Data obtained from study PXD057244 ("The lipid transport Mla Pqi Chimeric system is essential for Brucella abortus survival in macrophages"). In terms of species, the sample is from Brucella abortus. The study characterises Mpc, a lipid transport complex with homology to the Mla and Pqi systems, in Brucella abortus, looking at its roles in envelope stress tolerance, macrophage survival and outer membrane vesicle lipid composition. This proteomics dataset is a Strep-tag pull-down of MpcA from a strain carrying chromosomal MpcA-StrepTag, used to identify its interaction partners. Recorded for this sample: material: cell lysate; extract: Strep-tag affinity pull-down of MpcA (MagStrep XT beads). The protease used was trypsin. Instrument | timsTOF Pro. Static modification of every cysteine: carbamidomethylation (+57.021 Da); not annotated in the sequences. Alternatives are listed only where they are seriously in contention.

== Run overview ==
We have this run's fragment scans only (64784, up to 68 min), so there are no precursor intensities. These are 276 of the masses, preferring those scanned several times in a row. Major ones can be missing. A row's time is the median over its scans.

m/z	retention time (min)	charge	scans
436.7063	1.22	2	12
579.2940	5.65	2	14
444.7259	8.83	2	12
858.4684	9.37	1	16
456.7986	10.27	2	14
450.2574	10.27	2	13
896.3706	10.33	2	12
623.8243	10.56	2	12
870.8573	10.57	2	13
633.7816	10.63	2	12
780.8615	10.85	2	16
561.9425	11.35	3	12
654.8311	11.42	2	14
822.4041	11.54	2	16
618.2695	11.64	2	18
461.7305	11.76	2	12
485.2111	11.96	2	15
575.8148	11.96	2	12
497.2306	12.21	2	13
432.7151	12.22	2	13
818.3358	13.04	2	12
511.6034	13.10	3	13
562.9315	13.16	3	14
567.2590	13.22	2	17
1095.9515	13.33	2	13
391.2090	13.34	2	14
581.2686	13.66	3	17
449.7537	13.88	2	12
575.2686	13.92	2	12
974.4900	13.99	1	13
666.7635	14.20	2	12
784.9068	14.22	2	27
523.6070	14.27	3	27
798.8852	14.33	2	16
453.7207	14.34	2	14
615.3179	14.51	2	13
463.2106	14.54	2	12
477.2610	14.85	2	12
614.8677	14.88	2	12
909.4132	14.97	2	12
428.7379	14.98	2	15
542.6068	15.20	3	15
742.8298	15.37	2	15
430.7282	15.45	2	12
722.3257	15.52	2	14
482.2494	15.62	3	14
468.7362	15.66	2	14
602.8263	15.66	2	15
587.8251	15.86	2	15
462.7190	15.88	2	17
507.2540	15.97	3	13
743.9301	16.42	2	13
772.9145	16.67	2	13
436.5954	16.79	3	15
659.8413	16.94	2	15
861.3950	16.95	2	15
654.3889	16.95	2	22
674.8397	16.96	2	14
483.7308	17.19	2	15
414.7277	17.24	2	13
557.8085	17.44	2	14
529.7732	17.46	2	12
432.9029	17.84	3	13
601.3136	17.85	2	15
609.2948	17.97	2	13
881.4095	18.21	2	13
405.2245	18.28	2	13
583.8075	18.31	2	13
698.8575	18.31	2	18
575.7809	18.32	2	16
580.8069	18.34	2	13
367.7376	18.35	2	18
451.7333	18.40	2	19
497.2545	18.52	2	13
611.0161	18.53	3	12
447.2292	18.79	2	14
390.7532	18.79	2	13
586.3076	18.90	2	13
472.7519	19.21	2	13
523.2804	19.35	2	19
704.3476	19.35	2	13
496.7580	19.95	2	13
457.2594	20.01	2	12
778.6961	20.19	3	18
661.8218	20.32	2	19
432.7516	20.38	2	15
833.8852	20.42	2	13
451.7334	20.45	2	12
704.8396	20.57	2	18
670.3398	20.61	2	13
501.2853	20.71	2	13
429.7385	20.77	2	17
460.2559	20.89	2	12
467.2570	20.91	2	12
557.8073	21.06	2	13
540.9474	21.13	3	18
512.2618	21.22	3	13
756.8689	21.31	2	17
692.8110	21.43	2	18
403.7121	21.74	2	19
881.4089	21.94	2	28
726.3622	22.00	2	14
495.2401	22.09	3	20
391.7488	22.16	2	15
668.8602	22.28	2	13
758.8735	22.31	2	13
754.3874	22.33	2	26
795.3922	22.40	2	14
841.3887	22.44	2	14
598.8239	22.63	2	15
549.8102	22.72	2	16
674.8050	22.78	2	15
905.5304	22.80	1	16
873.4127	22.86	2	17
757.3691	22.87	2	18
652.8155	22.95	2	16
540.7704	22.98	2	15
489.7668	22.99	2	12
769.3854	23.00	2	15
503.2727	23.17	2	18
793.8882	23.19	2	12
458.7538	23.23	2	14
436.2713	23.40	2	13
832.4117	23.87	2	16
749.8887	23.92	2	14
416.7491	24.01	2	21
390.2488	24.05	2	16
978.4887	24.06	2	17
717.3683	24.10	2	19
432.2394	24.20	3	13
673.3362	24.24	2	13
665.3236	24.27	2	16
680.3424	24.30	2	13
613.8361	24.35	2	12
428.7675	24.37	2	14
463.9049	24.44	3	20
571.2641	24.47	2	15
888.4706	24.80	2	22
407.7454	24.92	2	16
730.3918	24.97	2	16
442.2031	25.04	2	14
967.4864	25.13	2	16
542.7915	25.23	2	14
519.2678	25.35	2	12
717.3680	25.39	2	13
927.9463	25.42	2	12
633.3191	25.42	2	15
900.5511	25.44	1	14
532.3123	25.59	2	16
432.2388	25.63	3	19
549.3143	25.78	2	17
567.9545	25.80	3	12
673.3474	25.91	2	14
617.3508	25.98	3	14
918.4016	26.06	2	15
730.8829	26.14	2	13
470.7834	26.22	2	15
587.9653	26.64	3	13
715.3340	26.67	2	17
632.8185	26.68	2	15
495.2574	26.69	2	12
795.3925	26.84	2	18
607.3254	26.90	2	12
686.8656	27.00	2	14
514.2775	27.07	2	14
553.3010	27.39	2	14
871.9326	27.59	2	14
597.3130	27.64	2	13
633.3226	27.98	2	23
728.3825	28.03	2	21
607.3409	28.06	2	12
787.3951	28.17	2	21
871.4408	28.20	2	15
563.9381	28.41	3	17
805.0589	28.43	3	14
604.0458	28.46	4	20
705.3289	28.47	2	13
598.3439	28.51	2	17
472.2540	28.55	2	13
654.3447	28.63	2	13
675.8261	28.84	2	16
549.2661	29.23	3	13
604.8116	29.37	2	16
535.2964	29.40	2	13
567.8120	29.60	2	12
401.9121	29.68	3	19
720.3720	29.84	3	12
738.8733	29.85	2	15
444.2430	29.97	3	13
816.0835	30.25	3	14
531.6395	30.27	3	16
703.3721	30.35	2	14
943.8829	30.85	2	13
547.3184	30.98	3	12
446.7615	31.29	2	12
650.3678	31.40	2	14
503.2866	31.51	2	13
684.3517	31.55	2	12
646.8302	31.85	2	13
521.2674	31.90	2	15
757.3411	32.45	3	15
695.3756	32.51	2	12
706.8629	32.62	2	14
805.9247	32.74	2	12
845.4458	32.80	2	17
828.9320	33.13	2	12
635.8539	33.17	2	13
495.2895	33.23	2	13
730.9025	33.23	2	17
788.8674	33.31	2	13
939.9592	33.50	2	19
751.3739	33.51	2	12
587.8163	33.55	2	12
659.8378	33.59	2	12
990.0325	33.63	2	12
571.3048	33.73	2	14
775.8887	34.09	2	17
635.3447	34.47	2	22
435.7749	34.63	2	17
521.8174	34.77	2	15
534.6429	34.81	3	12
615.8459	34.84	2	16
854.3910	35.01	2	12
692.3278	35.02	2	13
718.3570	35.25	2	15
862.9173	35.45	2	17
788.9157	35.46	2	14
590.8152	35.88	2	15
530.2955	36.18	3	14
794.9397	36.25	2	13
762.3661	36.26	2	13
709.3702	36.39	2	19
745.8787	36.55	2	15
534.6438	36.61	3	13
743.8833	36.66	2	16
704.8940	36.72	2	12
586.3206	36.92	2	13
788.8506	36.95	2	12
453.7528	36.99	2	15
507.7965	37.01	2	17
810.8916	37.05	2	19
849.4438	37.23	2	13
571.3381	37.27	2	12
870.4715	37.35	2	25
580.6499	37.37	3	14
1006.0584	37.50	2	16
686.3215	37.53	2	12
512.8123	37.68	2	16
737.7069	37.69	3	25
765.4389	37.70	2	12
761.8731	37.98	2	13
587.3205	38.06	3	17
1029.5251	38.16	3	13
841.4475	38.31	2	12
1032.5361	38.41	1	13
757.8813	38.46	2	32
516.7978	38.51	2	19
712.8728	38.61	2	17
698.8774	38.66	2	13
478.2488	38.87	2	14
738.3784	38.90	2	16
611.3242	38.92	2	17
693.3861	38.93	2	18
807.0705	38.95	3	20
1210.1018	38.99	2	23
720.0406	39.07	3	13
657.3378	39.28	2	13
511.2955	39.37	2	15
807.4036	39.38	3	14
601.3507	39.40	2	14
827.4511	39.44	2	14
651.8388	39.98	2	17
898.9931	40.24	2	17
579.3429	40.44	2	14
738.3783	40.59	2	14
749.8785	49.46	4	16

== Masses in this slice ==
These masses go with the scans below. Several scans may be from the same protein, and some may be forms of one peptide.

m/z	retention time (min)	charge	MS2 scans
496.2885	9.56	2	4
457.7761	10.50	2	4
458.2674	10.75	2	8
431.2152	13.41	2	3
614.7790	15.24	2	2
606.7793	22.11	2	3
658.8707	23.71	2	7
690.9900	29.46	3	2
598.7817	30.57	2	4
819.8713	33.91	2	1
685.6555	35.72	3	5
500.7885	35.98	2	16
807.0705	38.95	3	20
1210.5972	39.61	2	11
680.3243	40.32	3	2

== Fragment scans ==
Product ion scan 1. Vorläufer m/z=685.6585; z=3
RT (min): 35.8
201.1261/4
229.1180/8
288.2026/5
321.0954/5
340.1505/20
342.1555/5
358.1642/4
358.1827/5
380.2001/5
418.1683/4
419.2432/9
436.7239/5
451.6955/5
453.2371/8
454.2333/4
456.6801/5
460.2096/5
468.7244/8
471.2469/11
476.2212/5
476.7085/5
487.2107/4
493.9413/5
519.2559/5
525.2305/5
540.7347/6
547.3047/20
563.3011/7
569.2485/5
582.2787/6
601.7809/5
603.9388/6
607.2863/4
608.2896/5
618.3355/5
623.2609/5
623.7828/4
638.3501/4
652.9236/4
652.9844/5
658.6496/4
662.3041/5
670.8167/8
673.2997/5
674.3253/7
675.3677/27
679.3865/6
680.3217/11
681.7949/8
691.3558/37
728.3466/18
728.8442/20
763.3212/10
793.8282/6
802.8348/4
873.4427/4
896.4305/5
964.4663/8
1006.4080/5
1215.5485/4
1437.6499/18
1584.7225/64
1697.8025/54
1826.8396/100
Explained peaks: a2 (201.13), b2 (229.12), y2 (288.20), b3-H2O (340.15), b3 (358.16), y3 (419.24), y8-CH4SO^2+ (436.72), b4-H2O (453.24), y8-NH3^2+ (460.21), y8^2+ (468.72), b4 (471.25), internal KFEN (519.26), y4 (547.30), b5-H2O (582.28), b10-H2O^2+ (608.29), y5 (618.34), y11-NH3^2+ (662.30), y11^2+ (670.82), y6 (675.37), b11-H2O^2+ (681.79), y12^2+ (728.35), y12^2+ isotope (728.84), b10-H2O (1215.55), y12-H2O (1437.65), y13 (1584.72), y14 (1697.80), y15 (1826.84)
Likeliest peptide: EVELEDKFENM[Oxidation]GAQMLR
Estimated probability: 98%
From: Chaperonin GroEL (groEL, P0CB35)

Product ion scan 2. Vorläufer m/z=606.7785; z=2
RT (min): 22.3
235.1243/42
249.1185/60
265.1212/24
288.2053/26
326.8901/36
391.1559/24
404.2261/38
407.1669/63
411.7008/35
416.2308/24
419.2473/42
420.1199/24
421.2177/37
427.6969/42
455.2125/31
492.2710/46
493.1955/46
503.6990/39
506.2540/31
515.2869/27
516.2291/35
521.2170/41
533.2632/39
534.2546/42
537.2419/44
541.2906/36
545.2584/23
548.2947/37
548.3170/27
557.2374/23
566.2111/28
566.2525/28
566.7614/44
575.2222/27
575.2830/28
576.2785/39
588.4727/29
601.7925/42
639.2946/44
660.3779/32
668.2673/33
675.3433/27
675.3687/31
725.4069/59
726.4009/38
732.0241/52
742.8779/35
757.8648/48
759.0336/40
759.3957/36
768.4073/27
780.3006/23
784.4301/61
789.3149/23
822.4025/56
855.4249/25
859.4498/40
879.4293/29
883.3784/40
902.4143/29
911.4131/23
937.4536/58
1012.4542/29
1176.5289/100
Compared with scan 1, this peptide measures about 842.41 Da lighter. Shared peaks include scan 1's y2, y3 and y6.
Explained peaks: y2 (288.21), y7^2+ (411.70), y3 (419.25), y6 (675.37), y7 (822.40)
Likeliest peptide: FENM[Oxidation]GAQMLR
Estimated probability: 90%
From: Chaperonin GroEL (groEL, P0CB35)

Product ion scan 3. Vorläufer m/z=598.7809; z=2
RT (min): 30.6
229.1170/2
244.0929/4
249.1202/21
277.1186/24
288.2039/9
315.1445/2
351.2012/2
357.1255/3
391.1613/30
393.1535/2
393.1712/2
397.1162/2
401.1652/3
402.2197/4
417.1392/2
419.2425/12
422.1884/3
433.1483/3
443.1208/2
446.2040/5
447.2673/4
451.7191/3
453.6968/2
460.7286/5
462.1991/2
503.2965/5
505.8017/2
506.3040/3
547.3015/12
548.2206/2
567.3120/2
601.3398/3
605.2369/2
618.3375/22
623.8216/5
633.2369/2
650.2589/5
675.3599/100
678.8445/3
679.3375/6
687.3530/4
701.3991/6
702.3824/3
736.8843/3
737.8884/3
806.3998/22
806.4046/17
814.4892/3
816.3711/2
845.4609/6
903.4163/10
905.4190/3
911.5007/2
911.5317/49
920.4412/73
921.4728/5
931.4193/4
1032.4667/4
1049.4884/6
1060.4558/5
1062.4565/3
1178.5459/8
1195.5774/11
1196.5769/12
Compared with scan 2, the neutral mass is about 16.00 Da lighter. Shared peaks include that scan's y2, y3 and y6. Shifted by that mass: that scan's y7 to 806.40.
Explained peaks: internal EN (244.09), a2 (249.12), b2 (277.12), y2 (288.20), b3 (391.16), y3-NH3 (402.22), y3 (419.24), y8^2+ (460.73), y4 (547.30), y5 (618.34), b6-NH3 (633.24), b6 (650.26), y6 (675.36), y7 (806.40), y8-NH3 (903.42), y8 (920.44), y9-NH3 (1032.47), y9 (1049.49)
Likeliest peptide: FENMGAQMLR
Estimated probability: 99%
From: Chaperonin GroEL (groEL, P0CB35)

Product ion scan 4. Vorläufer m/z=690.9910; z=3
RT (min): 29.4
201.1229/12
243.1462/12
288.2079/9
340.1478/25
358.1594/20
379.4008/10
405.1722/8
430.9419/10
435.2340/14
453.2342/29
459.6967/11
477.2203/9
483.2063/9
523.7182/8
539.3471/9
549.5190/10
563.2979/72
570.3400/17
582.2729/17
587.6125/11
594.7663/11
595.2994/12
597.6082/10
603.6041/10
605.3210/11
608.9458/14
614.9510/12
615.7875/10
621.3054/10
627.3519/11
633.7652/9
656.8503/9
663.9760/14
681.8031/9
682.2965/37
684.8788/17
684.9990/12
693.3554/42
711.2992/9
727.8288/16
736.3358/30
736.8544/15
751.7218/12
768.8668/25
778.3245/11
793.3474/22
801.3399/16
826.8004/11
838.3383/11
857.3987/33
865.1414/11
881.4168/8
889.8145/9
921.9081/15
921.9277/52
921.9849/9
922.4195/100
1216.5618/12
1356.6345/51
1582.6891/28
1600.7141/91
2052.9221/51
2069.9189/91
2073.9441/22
Relative to scan 1, this peptide measures about 16.00 Da heavier. Recurring here: that scan's b3 and y2. Shifted by that mass, divided by the ion's charge: that scan's y3 to 435.23, y4 to 563.30, y12^2+ to 736.34, y13 to 1600.71.
Explained peaks: a2 (201.12), y2 (288.21), b3-H2O (340.15), b3 (358.16), y3 (435.23), b4-H2O (453.23), y4 (563.30), b5-H2O (582.27), y15^3+ (614.95), y6-CH4SO (627.35), b11-H2O^2+ (681.80), b11-NH3^2+ (682.30), y12-NH3^2+ (727.83), y12^2+ (736.34), y14^2+ (857.40), y15^2+ (921.93), y11 (1356.63), y13-H2O (1582.69), y13 (1600.71)
Likeliest peptide: EVELEDKFENM[Oxidation]GAQM[Oxidation]LR
Estimated probability: 99%
From: Chaperonin GroEL (groEL, P0CB35)

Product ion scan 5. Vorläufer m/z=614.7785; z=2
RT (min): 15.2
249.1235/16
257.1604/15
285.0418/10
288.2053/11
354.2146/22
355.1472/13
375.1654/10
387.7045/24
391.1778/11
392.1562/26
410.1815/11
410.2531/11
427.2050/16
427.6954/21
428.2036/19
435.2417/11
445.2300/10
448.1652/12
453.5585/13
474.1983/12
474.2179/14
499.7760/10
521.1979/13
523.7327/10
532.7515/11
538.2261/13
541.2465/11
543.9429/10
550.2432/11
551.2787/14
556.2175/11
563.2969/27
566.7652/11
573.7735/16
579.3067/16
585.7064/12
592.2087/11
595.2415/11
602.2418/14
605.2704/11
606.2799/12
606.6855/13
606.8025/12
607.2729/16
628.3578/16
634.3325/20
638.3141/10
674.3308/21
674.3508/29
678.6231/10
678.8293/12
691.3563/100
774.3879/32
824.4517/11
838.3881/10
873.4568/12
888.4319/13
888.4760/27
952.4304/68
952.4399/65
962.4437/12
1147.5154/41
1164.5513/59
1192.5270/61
Compared with scan 2, the neutral mass is about 16.00 Da heavier. Recurring here: that scan's y2. Shifted by that mass: that scan's y3 to 435.24, y6 to 691.36, y7 to 838.39.
Explained peaks: a2 (249.12), y2 (288.21), y3 (435.24), b4-CH4SO (474.20), y9^2+ (541.25), y4 (563.30), y5 (634.33), y6-NH3 (674.33), y6 (691.36), y7-CH4SO (774.39), y7 (838.39), y8-CH4SO (888.43), y8 (952.43)
Likeliest peptide: FENM[Oxidation]GAQM[Oxidation]LR
Estimated probability: 99%
From: Chaperonin GroEL (groEL, P0CB35)

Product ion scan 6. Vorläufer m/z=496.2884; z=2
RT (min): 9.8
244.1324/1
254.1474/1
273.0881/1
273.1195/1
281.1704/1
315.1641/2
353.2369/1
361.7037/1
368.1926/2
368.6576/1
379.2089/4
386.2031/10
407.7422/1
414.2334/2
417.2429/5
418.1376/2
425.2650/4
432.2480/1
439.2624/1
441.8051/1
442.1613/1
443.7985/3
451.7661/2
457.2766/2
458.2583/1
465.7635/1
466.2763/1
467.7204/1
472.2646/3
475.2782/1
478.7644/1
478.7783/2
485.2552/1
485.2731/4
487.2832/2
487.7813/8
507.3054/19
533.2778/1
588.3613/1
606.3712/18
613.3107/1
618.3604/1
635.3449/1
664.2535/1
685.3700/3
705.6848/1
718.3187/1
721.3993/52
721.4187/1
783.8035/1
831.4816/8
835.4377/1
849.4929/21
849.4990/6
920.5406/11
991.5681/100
Explained peaks: b3-NH3 (254.15), internal AKD (315.16), b4-H2O (368.19), y3 (379.21), b4 (386.20), internal AKDV (414.23), y8-H2O^2+ (451.77), a5 (457.28), b5 (485.27), parent-H2O^2+ (487.28), y4 (507.31), y5 (606.37), y6 (721.40), y7-H2O (831.48), y7 (849.49), y8 (920.54), parent (991.57)
Likeliest peptide: AAKDVKFGR
Estimated probability: 99%
From: Chaperonin GroEL (groEL, P0CB35)

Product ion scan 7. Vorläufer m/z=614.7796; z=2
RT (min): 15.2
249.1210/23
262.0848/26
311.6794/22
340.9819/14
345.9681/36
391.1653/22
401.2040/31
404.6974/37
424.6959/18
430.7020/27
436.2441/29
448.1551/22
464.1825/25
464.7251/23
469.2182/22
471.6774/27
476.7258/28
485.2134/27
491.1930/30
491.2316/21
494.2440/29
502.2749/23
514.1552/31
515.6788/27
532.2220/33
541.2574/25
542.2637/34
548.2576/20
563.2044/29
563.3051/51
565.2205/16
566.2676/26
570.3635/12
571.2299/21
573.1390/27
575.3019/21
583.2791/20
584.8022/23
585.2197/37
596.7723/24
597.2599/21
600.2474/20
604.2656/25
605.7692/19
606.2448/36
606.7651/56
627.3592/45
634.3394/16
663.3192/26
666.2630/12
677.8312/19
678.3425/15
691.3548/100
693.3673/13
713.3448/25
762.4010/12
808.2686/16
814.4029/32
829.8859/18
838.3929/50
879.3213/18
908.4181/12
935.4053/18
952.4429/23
Same precursor as scan 5 and at about the same time. Shared peaks include scan 5's y4, y5, y6, y7 and y8.
Explained peaks: b3 (391.17), internal ENM[Oxidation]G (448.16), y8^2+ (476.73), y4 (563.31), y6-CH4SO (627.36), y5 (634.34), b6 (666.26), y6 (691.35), y7 (838.39), y8 (952.44)
Likeliest peptide: FENM[Oxidation]GAQM[Oxidation]LR
Estimated probability: 99%
From: Chaperonin GroEL (groEL, P0CB35)

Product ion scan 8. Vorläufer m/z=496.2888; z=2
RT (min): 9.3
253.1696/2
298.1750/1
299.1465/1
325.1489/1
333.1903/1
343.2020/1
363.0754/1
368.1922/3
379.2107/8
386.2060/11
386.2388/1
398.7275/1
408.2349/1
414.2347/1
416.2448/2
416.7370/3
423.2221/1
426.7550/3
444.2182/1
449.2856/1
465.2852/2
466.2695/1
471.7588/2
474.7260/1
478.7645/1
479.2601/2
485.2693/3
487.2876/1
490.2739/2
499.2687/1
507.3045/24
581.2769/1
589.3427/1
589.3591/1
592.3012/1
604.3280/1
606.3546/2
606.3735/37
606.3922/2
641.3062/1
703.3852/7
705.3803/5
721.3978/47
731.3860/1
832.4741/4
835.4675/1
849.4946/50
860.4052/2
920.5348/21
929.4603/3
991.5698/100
Same precursor as scan 6 and at about the same time. The peaks in common include scan 6's b4, b5, y3, y4, y5, y6, y7 and y8.
Explained peaks: b3-H2O (253.17), internal KFG (333.19), b4-H2O (368.19), y3 (379.21), b4 (386.21), internal AKDV (414.23), y7-H2O^2+ (416.24), y7-NH3^2+ (416.74), b5 (485.27), parent-H2O^2+ (487.29), y4-NH3 (490.27), y4 (507.30), y5-NH3 (589.34), y5 (606.37), y6-H2O (703.39), y6 (721.40), y7-NH3 (832.47), y7 (849.49), y8 (920.53), parent (991.57)
Likeliest peptide: AAKDVKFGR
Estimated probability: 99%
From: Chaperonin GroEL (groEL, P0CB35)

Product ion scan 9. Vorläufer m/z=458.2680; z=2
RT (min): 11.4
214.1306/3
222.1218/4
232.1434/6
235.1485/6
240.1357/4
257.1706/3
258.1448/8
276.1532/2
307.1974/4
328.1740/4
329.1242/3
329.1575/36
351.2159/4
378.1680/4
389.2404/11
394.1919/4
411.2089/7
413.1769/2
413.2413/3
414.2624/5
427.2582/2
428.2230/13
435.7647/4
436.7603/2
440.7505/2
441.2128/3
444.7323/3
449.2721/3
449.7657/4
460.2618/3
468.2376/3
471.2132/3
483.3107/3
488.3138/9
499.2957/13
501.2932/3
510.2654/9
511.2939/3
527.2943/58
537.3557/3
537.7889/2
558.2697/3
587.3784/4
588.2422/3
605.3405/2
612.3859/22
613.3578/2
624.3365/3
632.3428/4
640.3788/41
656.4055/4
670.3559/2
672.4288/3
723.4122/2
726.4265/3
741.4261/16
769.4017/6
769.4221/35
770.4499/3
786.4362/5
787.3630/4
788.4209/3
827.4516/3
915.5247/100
Explained peaks: b2 (214.13), y2-H2O (258.14), y2 (276.15), b3 (329.16), y3 (389.24), internal N[Deamidated]VVI (427.26), b4 (428.22), y4 (488.31), b5-NH3 (510.27), b5 (527.29), y5 (587.38), a6 (612.39), b6 (640.38), a7 (741.43), b7 (769.42), parent (915.52)
Likeliest peptide: GRN[Deamidated]VVIEK
Estimated probability: 99%
From: Chaperonin GroEL (groEL, P0CB35)

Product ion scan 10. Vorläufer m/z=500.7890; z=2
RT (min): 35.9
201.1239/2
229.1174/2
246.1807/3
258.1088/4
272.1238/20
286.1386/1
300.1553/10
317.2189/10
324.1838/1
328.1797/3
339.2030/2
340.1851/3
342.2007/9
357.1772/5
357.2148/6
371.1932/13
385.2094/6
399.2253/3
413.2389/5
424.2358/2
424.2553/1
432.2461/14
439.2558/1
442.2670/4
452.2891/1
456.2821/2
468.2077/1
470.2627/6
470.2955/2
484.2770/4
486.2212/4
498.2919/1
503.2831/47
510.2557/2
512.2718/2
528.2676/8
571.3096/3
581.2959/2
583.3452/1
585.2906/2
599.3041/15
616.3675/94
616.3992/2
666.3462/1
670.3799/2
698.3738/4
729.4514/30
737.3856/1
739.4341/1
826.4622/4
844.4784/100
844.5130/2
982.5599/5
Explained peaks: internal DI-CO (201.12), internal DI (229.12), y2 (246.18), internal ADA (258.11), b3 (272.12), internal DAV (286.14), internal LAD (300.16), y3 (317.22), internal DIL (342.20), internal ADAV (357.18), a4 (357.21), internal LADA (371.19), b4 (385.21), internal DILA (413.24), y4 (432.25), a5 (470.30), b5 (498.29), y5 (503.28), y6 (616.37), b7-H2O (666.35), y7 (729.45), b8-H2O (737.39), y8-H2O (826.46), y8 (844.48)
Likeliest peptide: GVDILADAVK
Estimated probability: 99%
From: Chaperonin GroEL (groEL, P0CB35)

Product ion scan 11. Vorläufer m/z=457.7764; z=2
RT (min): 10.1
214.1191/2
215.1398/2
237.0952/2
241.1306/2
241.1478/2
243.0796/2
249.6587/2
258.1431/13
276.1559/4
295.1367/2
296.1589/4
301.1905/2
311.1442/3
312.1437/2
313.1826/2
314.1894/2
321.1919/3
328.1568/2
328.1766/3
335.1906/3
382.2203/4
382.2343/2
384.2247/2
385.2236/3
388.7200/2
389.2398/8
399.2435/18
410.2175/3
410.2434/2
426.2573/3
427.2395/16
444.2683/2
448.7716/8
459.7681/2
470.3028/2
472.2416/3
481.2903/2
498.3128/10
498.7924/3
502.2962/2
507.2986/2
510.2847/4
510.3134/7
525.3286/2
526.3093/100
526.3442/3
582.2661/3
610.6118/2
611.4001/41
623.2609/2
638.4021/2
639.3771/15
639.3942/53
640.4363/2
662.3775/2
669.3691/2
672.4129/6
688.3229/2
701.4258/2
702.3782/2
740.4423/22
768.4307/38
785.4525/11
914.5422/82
Against scan 9, this peptide measures about 0.98 Da lighter. The peaks in common include that scan's y2 and y3. Moved by the same mass: that scan's b3 to 328.18, b4 to 427.24, b5 to 526.31, b6 to 639.39, b7 to 768.43.
Explained peaks: internal NV (214.12), y2-H2O (258.14), y2 (276.16), b3-NH3 (311.14), b3 (328.18), y3 (389.24), a4 (399.24), b4-NH3 (410.22), b4 (427.24), parent-H2O^2+ (448.77), y4-H2O (470.30), a5 (498.31), b5 (526.31), a6 (611.40), b6 (639.39), y6 (701.43), a7 (740.44), b7 (768.43), parent (914.54)
Likeliest peptide: GRNVVIEK
Estimated probability: 99%
From: Chaperonin GroEL (groEL, P0CB35)

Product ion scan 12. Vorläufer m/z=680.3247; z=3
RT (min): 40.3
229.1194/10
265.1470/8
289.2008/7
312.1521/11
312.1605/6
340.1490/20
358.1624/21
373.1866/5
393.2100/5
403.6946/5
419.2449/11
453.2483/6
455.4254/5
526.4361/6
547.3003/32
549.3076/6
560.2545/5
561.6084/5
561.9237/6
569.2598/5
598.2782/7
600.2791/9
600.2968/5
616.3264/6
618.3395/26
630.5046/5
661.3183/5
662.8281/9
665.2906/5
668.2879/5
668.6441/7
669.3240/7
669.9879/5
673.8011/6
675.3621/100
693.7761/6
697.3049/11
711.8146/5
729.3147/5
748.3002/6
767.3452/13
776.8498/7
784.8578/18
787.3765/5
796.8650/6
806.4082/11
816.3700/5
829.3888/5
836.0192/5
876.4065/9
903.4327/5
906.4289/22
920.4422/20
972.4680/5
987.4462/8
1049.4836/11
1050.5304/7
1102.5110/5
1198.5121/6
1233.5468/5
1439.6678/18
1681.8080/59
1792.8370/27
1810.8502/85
Compared with scan 1, the neutral mass is about 16.00 Da lighter. Recurring here: that scan's b2, b3, y3, y4, y5 and y6. Moved by the same mass, divided by the ion's charge: scan 1's y11^2+ to 662.83, y14 to 1681.81, y15 to 1810.85.
Explained peaks: b2 (229.12), b3-H2O (340.15), b3 (358.16), y3 (419.24), y4 (547.30), b9^2+ (560.25), b5 (600.28), y5 (618.34), y11^2+ (662.83), b11-H2O^2+ (673.80), y6 (675.36), b6-H2O (697.30), y12-NH3^2+ (711.81), y13^2+ (784.86), y7 (806.41), y8-NH3 (903.43), y8 (920.44), b8-H2O (972.47), y9 (1049.48), b9-NH3 (1102.51), b10 (1233.55), y12 (1439.67), y14 (1681.81), y15-H2O (1792.84), y15 (1810.85)
Likeliest peptide: EVELEDKFENMGAQMLR
Estimated probability: 99%
From: Chaperonin GroEL (groEL, P0CB35)

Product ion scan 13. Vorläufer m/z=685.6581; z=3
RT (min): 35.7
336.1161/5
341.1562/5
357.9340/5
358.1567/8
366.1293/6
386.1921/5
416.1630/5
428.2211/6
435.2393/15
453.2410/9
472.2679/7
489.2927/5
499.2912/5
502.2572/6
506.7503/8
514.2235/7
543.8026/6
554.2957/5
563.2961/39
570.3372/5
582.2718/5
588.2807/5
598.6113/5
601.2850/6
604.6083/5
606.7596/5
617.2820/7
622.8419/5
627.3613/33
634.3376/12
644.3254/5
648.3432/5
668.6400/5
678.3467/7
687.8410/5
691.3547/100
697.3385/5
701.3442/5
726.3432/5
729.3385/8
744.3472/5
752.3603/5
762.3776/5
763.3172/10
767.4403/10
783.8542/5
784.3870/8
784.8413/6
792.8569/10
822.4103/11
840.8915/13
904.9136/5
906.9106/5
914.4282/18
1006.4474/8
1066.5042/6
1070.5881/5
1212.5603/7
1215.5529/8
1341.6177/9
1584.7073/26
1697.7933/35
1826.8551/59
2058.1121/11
The same precursor as scan 1 and at about the same time. A modification may sit on another residue here, which would move the fragments between the two sites. Recurring here: scan 1's b3, y13, y14 and y15.
Explained peaks: b3 (358.16), y3 (435.24), b4-H2O (453.24), y4 (563.30), y5-CH4SO (570.34), b5-H2O (582.27), b10^2+ (617.28), y5 (634.34), y6 (691.35), y13-H2O^2+ (783.85), y13^2+ (792.86), y7 (822.41), y14-NH3^2+ (840.89), y15-H2O^2+ (904.91), y10 (1212.56), b10-H2O (1215.55), y13 (1584.71), y14 (1697.79), y15 (1826.86)
Likeliest peptide: EVELEDKFENMGAQM[Oxidation]LR
Estimated probability: 99%
From: Chaperonin GroEL (groEL, P0CB35)

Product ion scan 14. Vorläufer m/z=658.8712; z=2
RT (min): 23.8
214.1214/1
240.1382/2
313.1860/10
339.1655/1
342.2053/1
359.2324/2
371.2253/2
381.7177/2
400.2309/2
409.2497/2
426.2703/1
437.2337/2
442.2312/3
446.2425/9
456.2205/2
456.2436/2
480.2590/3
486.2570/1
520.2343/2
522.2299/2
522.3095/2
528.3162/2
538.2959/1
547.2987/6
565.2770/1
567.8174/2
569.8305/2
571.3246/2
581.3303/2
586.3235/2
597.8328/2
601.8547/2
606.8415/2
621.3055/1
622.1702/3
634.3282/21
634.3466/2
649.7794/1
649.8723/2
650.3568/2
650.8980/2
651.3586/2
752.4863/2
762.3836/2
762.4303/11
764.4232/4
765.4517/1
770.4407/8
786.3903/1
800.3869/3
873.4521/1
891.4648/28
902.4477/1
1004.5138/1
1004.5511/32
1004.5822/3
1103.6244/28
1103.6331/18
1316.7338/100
Explained peaks: b2 (214.12), b3 (313.19), b6^2+ (342.21), y7^2+ (381.72), y4 (400.23), b4-NH3 (409.25), b4 (426.27), y8-H2O^2+ (437.23), y8^2+ (446.24), b5-NH3 (538.30), y5 (547.30), y11^2+ (601.85), y6 (634.33), parent-H2O^2+ (649.87), parent-NH3^2+ (650.36), y7 (762.43), b7 (770.44), y8-H2O (873.45), y8 (891.46), y9 (1004.55), y10 (1103.62), parent (1316.73)
Likeliest peptide: NVVIEKSFGAPR
Estimated probability: 99%
From: Chaperonin GroEL (groEL, P0CB35)

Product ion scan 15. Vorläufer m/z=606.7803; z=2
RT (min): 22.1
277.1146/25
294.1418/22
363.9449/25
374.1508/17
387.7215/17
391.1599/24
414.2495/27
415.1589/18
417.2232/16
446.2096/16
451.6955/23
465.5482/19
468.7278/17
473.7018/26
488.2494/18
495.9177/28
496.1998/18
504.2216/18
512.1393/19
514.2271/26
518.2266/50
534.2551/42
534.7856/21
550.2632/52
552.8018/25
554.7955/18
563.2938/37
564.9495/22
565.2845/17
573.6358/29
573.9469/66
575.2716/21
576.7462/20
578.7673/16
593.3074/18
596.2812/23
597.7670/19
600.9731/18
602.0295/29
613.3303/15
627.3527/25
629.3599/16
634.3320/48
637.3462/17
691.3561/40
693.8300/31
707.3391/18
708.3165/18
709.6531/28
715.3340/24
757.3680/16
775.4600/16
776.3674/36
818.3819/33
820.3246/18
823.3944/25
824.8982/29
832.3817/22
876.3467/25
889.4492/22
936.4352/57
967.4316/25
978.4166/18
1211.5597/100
Compared with scan 5, the neutral mass is about 16.00 Da lighter. Recurring here: that scan's y4, y5 and y6. Shifted by that mass: scan 5's y8 to 936.44.
Explained peaks: b2 (277.11), b3 (391.16), y3-H2O (417.22), y8^2+ (468.73), y4 (563.29), parent-H2O^2+ (597.77), y6-CH4SO (627.35), y5 (634.33), y6 (691.36), y8 (936.44)
Likeliest peptide: FENMGAQM[Oxidation]LR
Estimated probability: 99%
From: Chaperonin GroEL (groEL, P0CB35)

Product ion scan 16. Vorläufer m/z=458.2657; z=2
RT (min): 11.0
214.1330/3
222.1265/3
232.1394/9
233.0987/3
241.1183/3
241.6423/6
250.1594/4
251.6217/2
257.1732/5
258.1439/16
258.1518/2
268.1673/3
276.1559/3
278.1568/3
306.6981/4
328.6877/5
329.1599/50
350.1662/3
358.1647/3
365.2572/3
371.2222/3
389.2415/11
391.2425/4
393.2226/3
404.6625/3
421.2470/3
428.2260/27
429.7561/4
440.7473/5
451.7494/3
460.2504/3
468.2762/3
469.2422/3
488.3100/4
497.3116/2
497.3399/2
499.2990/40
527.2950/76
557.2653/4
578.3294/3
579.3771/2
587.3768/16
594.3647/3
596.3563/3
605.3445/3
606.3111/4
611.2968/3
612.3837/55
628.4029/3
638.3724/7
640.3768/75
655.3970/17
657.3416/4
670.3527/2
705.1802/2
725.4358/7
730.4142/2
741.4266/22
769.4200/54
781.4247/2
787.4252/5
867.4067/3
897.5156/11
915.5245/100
Same precursor as scan 9 and at about the same time. Shared peaks include scan 9's b4, b5, b6, b7, y2, y3, y4 and y5.
Explained peaks: b2 (214.13), y2-H2O (258.14), y2 (276.16), b3 (329.16), y3 (389.24), y7-NH3^2+ (421.25), b4 (428.23), y7^2+ (429.76), y4 (488.31), a5 (499.30), b5 (527.30), y5 (587.38), a6 (612.38), b6 (640.38), a7 (741.43), b7 (769.42), parent (915.52)
Likeliest peptide: GRN[Deamidated]VVIEK
Estimated probability: 99%
From: Chaperonin GroEL (groEL, P0CB35)

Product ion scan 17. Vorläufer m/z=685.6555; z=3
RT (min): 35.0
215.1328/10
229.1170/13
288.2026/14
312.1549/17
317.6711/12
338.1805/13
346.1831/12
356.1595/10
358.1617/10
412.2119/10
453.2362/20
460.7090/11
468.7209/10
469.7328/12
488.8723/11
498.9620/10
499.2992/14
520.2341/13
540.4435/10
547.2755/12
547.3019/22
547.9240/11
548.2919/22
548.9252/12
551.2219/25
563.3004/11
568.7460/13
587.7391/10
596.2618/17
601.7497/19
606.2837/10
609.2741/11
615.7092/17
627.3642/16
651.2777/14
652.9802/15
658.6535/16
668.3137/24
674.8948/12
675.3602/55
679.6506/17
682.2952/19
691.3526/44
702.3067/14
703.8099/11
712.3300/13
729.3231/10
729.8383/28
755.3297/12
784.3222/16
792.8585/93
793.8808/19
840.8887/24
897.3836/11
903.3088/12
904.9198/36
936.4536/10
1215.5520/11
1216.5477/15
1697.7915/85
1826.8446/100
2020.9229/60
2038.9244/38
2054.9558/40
Same precursor as scan 13. A modification may sit on another residue here, which would move the fragments between the two sites. Shared peaks include scan 13's b3, y13^2+, y14 and y15.
Explained peaks: b2 (229.12), y2 (288.20), y6^2+ (338.18), b3 (358.16), b4-H2O (453.24), y8^2+ (468.72), y4 (547.30), y6 (675.36), parent-H2O^3+ (679.65), b11-NH3^2+ (682.30), y13^2+ (792.86), y14-NH3^2+ (840.89), y15-H2O^2+ (904.92), y8 (936.45), b10-H2O (1215.55), b10-NH3 (1216.55), y14 (1697.79), y15 (1826.84), parent (2054.96)
Likeliest peptide: EVELEDKFENM[Oxidation]GAQMLR
Estimated probability: 60%
Could also be: EVELEDKFENMGAQM[Oxidation]LR (30%)
From: Chaperonin GroEL (groEL, P0CB35)

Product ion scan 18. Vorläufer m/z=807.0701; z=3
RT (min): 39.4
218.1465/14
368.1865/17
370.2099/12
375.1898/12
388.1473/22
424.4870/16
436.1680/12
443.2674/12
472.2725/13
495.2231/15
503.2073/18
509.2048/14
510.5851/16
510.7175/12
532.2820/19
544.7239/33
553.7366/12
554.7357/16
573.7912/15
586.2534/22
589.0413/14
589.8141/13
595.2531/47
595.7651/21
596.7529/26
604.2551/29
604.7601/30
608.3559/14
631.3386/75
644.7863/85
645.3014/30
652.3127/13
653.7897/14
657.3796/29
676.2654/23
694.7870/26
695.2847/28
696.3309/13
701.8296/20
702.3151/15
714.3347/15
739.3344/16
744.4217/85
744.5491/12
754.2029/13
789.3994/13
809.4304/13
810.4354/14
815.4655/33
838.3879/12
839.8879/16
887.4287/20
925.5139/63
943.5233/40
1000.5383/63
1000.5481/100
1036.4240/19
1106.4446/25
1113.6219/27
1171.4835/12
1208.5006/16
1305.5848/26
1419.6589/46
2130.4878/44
Explained peaks: y2 (218.15), internal LGQA (370.21), y9^2+ (472.27), b5 (503.21), y5 (532.28), y6 (631.34), y13^2+ (657.38), y7 (744.42), y8 (815.47), y9-H2O (925.51), y9 (943.52), y10 (1000.54), b12 (1106.44), y11 (1113.62), b15 (1419.66)
Likeliest peptide: TNDTAGDGTTTATVLGQAIVQEGAK
Estimated probability: 90%
From: Chaperonin GroEL (groEL, P0CB35)

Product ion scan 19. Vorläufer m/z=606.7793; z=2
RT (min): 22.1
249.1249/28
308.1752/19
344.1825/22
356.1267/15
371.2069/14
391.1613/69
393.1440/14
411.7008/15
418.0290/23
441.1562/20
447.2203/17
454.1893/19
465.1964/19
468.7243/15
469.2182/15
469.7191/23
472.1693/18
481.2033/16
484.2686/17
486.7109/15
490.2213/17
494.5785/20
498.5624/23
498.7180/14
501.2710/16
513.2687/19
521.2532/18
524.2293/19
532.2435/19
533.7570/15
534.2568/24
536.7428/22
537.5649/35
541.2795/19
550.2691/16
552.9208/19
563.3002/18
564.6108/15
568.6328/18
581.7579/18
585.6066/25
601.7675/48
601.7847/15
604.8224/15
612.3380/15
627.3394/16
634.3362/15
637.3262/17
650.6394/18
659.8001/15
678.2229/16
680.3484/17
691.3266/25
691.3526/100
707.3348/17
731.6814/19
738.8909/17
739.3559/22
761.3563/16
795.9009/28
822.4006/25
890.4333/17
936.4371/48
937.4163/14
Same precursor as scan 15 and at about the same time. The peaks in common include that scan's b3, y4, y5, y6, y8 and y8^2+.
Explained peaks: a2 (249.12), b3 (391.16), y7^2+ (411.70), y8^2+ (468.72), y9-H2O^2+ (524.23), y4 (563.30), y5 (634.34), y6 (691.35), y7 (822.40), y8 (936.44)
Likeliest peptide: FENMGAQM[Oxidation]LR
Estimated probability: 99%
From: Chaperonin GroEL (groEL, P0CB35)

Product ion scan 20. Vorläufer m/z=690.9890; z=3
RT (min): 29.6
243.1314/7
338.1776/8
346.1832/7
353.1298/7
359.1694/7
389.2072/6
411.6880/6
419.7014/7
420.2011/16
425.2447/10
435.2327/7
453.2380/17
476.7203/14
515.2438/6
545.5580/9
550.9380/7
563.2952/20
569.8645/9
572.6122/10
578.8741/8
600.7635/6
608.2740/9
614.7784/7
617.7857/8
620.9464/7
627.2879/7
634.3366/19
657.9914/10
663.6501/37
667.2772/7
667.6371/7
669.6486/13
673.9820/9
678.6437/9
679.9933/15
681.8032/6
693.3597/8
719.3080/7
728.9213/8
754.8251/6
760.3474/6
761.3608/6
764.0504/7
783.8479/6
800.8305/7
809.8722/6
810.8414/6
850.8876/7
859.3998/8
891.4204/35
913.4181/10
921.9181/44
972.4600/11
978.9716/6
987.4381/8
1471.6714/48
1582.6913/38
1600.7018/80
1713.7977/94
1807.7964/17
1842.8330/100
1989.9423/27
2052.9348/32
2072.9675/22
The same precursor as scan 4 and at about the same time. Recurring here: scan 4's y3, y4, y13 and y15^2+.
Explained peaks: internal EL (243.13), y6^2+ (346.18), y7^2+ (419.70), y3 (435.23), b4-H2O (453.24), y8^2+ (476.72), y4 (563.30), b10-H2O^2+ (608.27), y10^2+ (614.78), y5 (634.34), b11-H2O^2+ (681.80), b12^2+ (719.31), b13^2+ (754.83), b14-H2O^2+ (809.87), y15-NH3^2+ (913.42), y15^2+ (921.92), b8-H2O (972.46), y12 (1471.67), y13-H2O (1582.69), y13 (1600.70), y14 (1713.80), y15 (1842.83)
Likeliest peptide: EVELEDKFENM[Oxidation]GAQM[Oxidation]LR
Estimated probability: 99%
From: Chaperonin GroEL (groEL, P0CB35)

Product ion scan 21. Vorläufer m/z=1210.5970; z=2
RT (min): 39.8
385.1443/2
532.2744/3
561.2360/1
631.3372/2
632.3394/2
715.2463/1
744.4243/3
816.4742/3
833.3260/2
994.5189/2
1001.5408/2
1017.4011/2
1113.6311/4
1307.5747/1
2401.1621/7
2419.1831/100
Explained peaks: y5 (532.27), y6 (631.34), y6 isotope (632.34), b8-NH3 (715.25), y7 (744.42), b9 (833.33), y21^2+ (994.52), b11-H2O (1017.40), y11 (1113.63), parent (2419.18)
Likeliest peptide: TNDTAGDGTTTATVLGQAIVQEGAK isolated at M+1
Estimated probability: 55%
Could also be: TN[Deamidated]DTAGDGTTTATVLGQAIVQEGAK (30%); something unlisted (15%)
From: Chaperonin GroEL (groEL, P0CB35)

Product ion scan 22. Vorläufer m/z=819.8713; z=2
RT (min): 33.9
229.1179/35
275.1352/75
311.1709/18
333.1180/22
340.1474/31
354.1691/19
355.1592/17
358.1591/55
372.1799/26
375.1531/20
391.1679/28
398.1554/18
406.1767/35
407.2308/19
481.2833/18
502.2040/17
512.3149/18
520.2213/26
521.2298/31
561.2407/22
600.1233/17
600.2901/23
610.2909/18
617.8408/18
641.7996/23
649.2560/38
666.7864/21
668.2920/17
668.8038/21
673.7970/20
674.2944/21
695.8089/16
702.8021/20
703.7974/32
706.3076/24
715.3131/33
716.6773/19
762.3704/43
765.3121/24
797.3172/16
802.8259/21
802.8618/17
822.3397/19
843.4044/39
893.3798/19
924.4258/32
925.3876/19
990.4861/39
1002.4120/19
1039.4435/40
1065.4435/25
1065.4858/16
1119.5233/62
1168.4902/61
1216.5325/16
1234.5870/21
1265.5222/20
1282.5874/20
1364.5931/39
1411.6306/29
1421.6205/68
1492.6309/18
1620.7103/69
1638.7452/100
Against scan 12, the neutral mass is about 400.22 Da lighter. The peaks in common include that scan's b2, b3 and b5. Shifted by that mass: scan 12's y6 to 275.14 (y3 here), y7 to 406.18 (y4 here), y8 to 520.22 (y5 here), y9 to 649.26 (y6 here), y12 to 1039.44 (y9 here).
Explained peaks: b2 (229.12), y3 (275.14), b3-H2O (340.15), b3 (358.16), y4 (406.18), y5 (520.22), b5 (600.29), y6 (649.26), b11-H2O^2+ (673.80), b11-NH3^2+ (674.29), b12-NH3^2+ (702.80), b6 (715.31), b7 (843.40), y8 (924.43), b8 (990.49), y9 (1039.44), b9 (1119.52), y10 (1168.49), b10-NH3 (1216.53), b11 (1364.59), b12 (1421.62)
Likeliest peptide: EVELEDKFENMGAQ
Estimated probability: 99%
From: Chaperonin GroEL (groEL, P0CB35)

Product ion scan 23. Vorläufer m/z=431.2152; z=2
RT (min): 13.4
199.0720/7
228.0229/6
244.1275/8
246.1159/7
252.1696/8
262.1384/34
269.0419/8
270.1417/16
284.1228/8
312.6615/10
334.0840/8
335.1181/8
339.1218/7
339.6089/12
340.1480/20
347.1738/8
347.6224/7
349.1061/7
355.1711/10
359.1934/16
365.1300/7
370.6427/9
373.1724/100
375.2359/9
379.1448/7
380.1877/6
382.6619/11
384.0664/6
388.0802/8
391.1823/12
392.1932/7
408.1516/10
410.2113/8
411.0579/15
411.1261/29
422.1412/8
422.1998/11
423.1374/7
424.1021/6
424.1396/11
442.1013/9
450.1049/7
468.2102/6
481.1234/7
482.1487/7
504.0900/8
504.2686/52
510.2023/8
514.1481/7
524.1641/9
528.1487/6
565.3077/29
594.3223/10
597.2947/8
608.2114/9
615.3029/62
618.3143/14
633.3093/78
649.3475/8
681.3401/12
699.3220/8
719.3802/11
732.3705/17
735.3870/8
Against scan 12, the neutral mass is about 1177.54 Da lighter. Moved by the same mass: that scan's y12 to 262.14 (y2 here), y14 to 504.27 (y4 here), y15 to 633.31 (y5 here).
Explained peaks: y2-H2O (244.13), y2 (262.14), b3-H2O (340.15), y3-H2O (373.17), y3 (391.18), y4 (504.27), y5-H2O (615.30), y5 (633.31), y6 (732.37)
Likeliest peptide: EVELEDK
Estimated probability: 99%
From: Chaperonin GroEL (groEL, P0CB35)

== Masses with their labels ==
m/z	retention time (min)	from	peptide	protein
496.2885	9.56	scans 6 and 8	AAKDVKFGR	groEL
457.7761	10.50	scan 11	GRNVVIEK	groEL
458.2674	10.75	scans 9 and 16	GRN[Deamidated]VVIEK	groEL
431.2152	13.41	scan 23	EVELEDK	groEL
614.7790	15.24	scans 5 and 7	FENM[Oxidation]GAQM[Oxidation]LR	groEL
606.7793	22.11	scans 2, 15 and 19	FENMGAQM[Oxidation]LR	groEL
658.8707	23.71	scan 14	NVVIEKSFGAPR	groEL
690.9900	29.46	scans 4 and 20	EVELEDKFENM[Oxidation]GAQM[Oxidation]LR	groEL
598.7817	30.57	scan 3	FENMGAQMLR	groEL
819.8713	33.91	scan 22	EVELEDKFENMGAQ	groEL
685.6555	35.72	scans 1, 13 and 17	EVELEDKFENMGAQM[Oxidation]LR	groEL
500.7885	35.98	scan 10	GVDILADAVK	groEL
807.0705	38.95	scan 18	TNDTAGDGTTTATVLGQAIVQEGAK	groEL
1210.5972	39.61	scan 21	TNDTAGDGTTTATVLGQAIVQEGAK isolated at M+1 (modification uncertain)	groEL
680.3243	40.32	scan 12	EVELEDKFENMGAQMLR	groEL

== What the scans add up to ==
- Scans 1, 2, 3, 4, 5, 6, 7, 8, 9, 10, 11, 12, 13, 14, 15, 16, 17, 18, 19, 20, 21, 22 and 23: 9 peptides of Chaperonin GroEL (groEL, P0CB35). These scans cover residues 2-10, 19-28, 35-48, 59-75 and 81-105 of its 546 residues.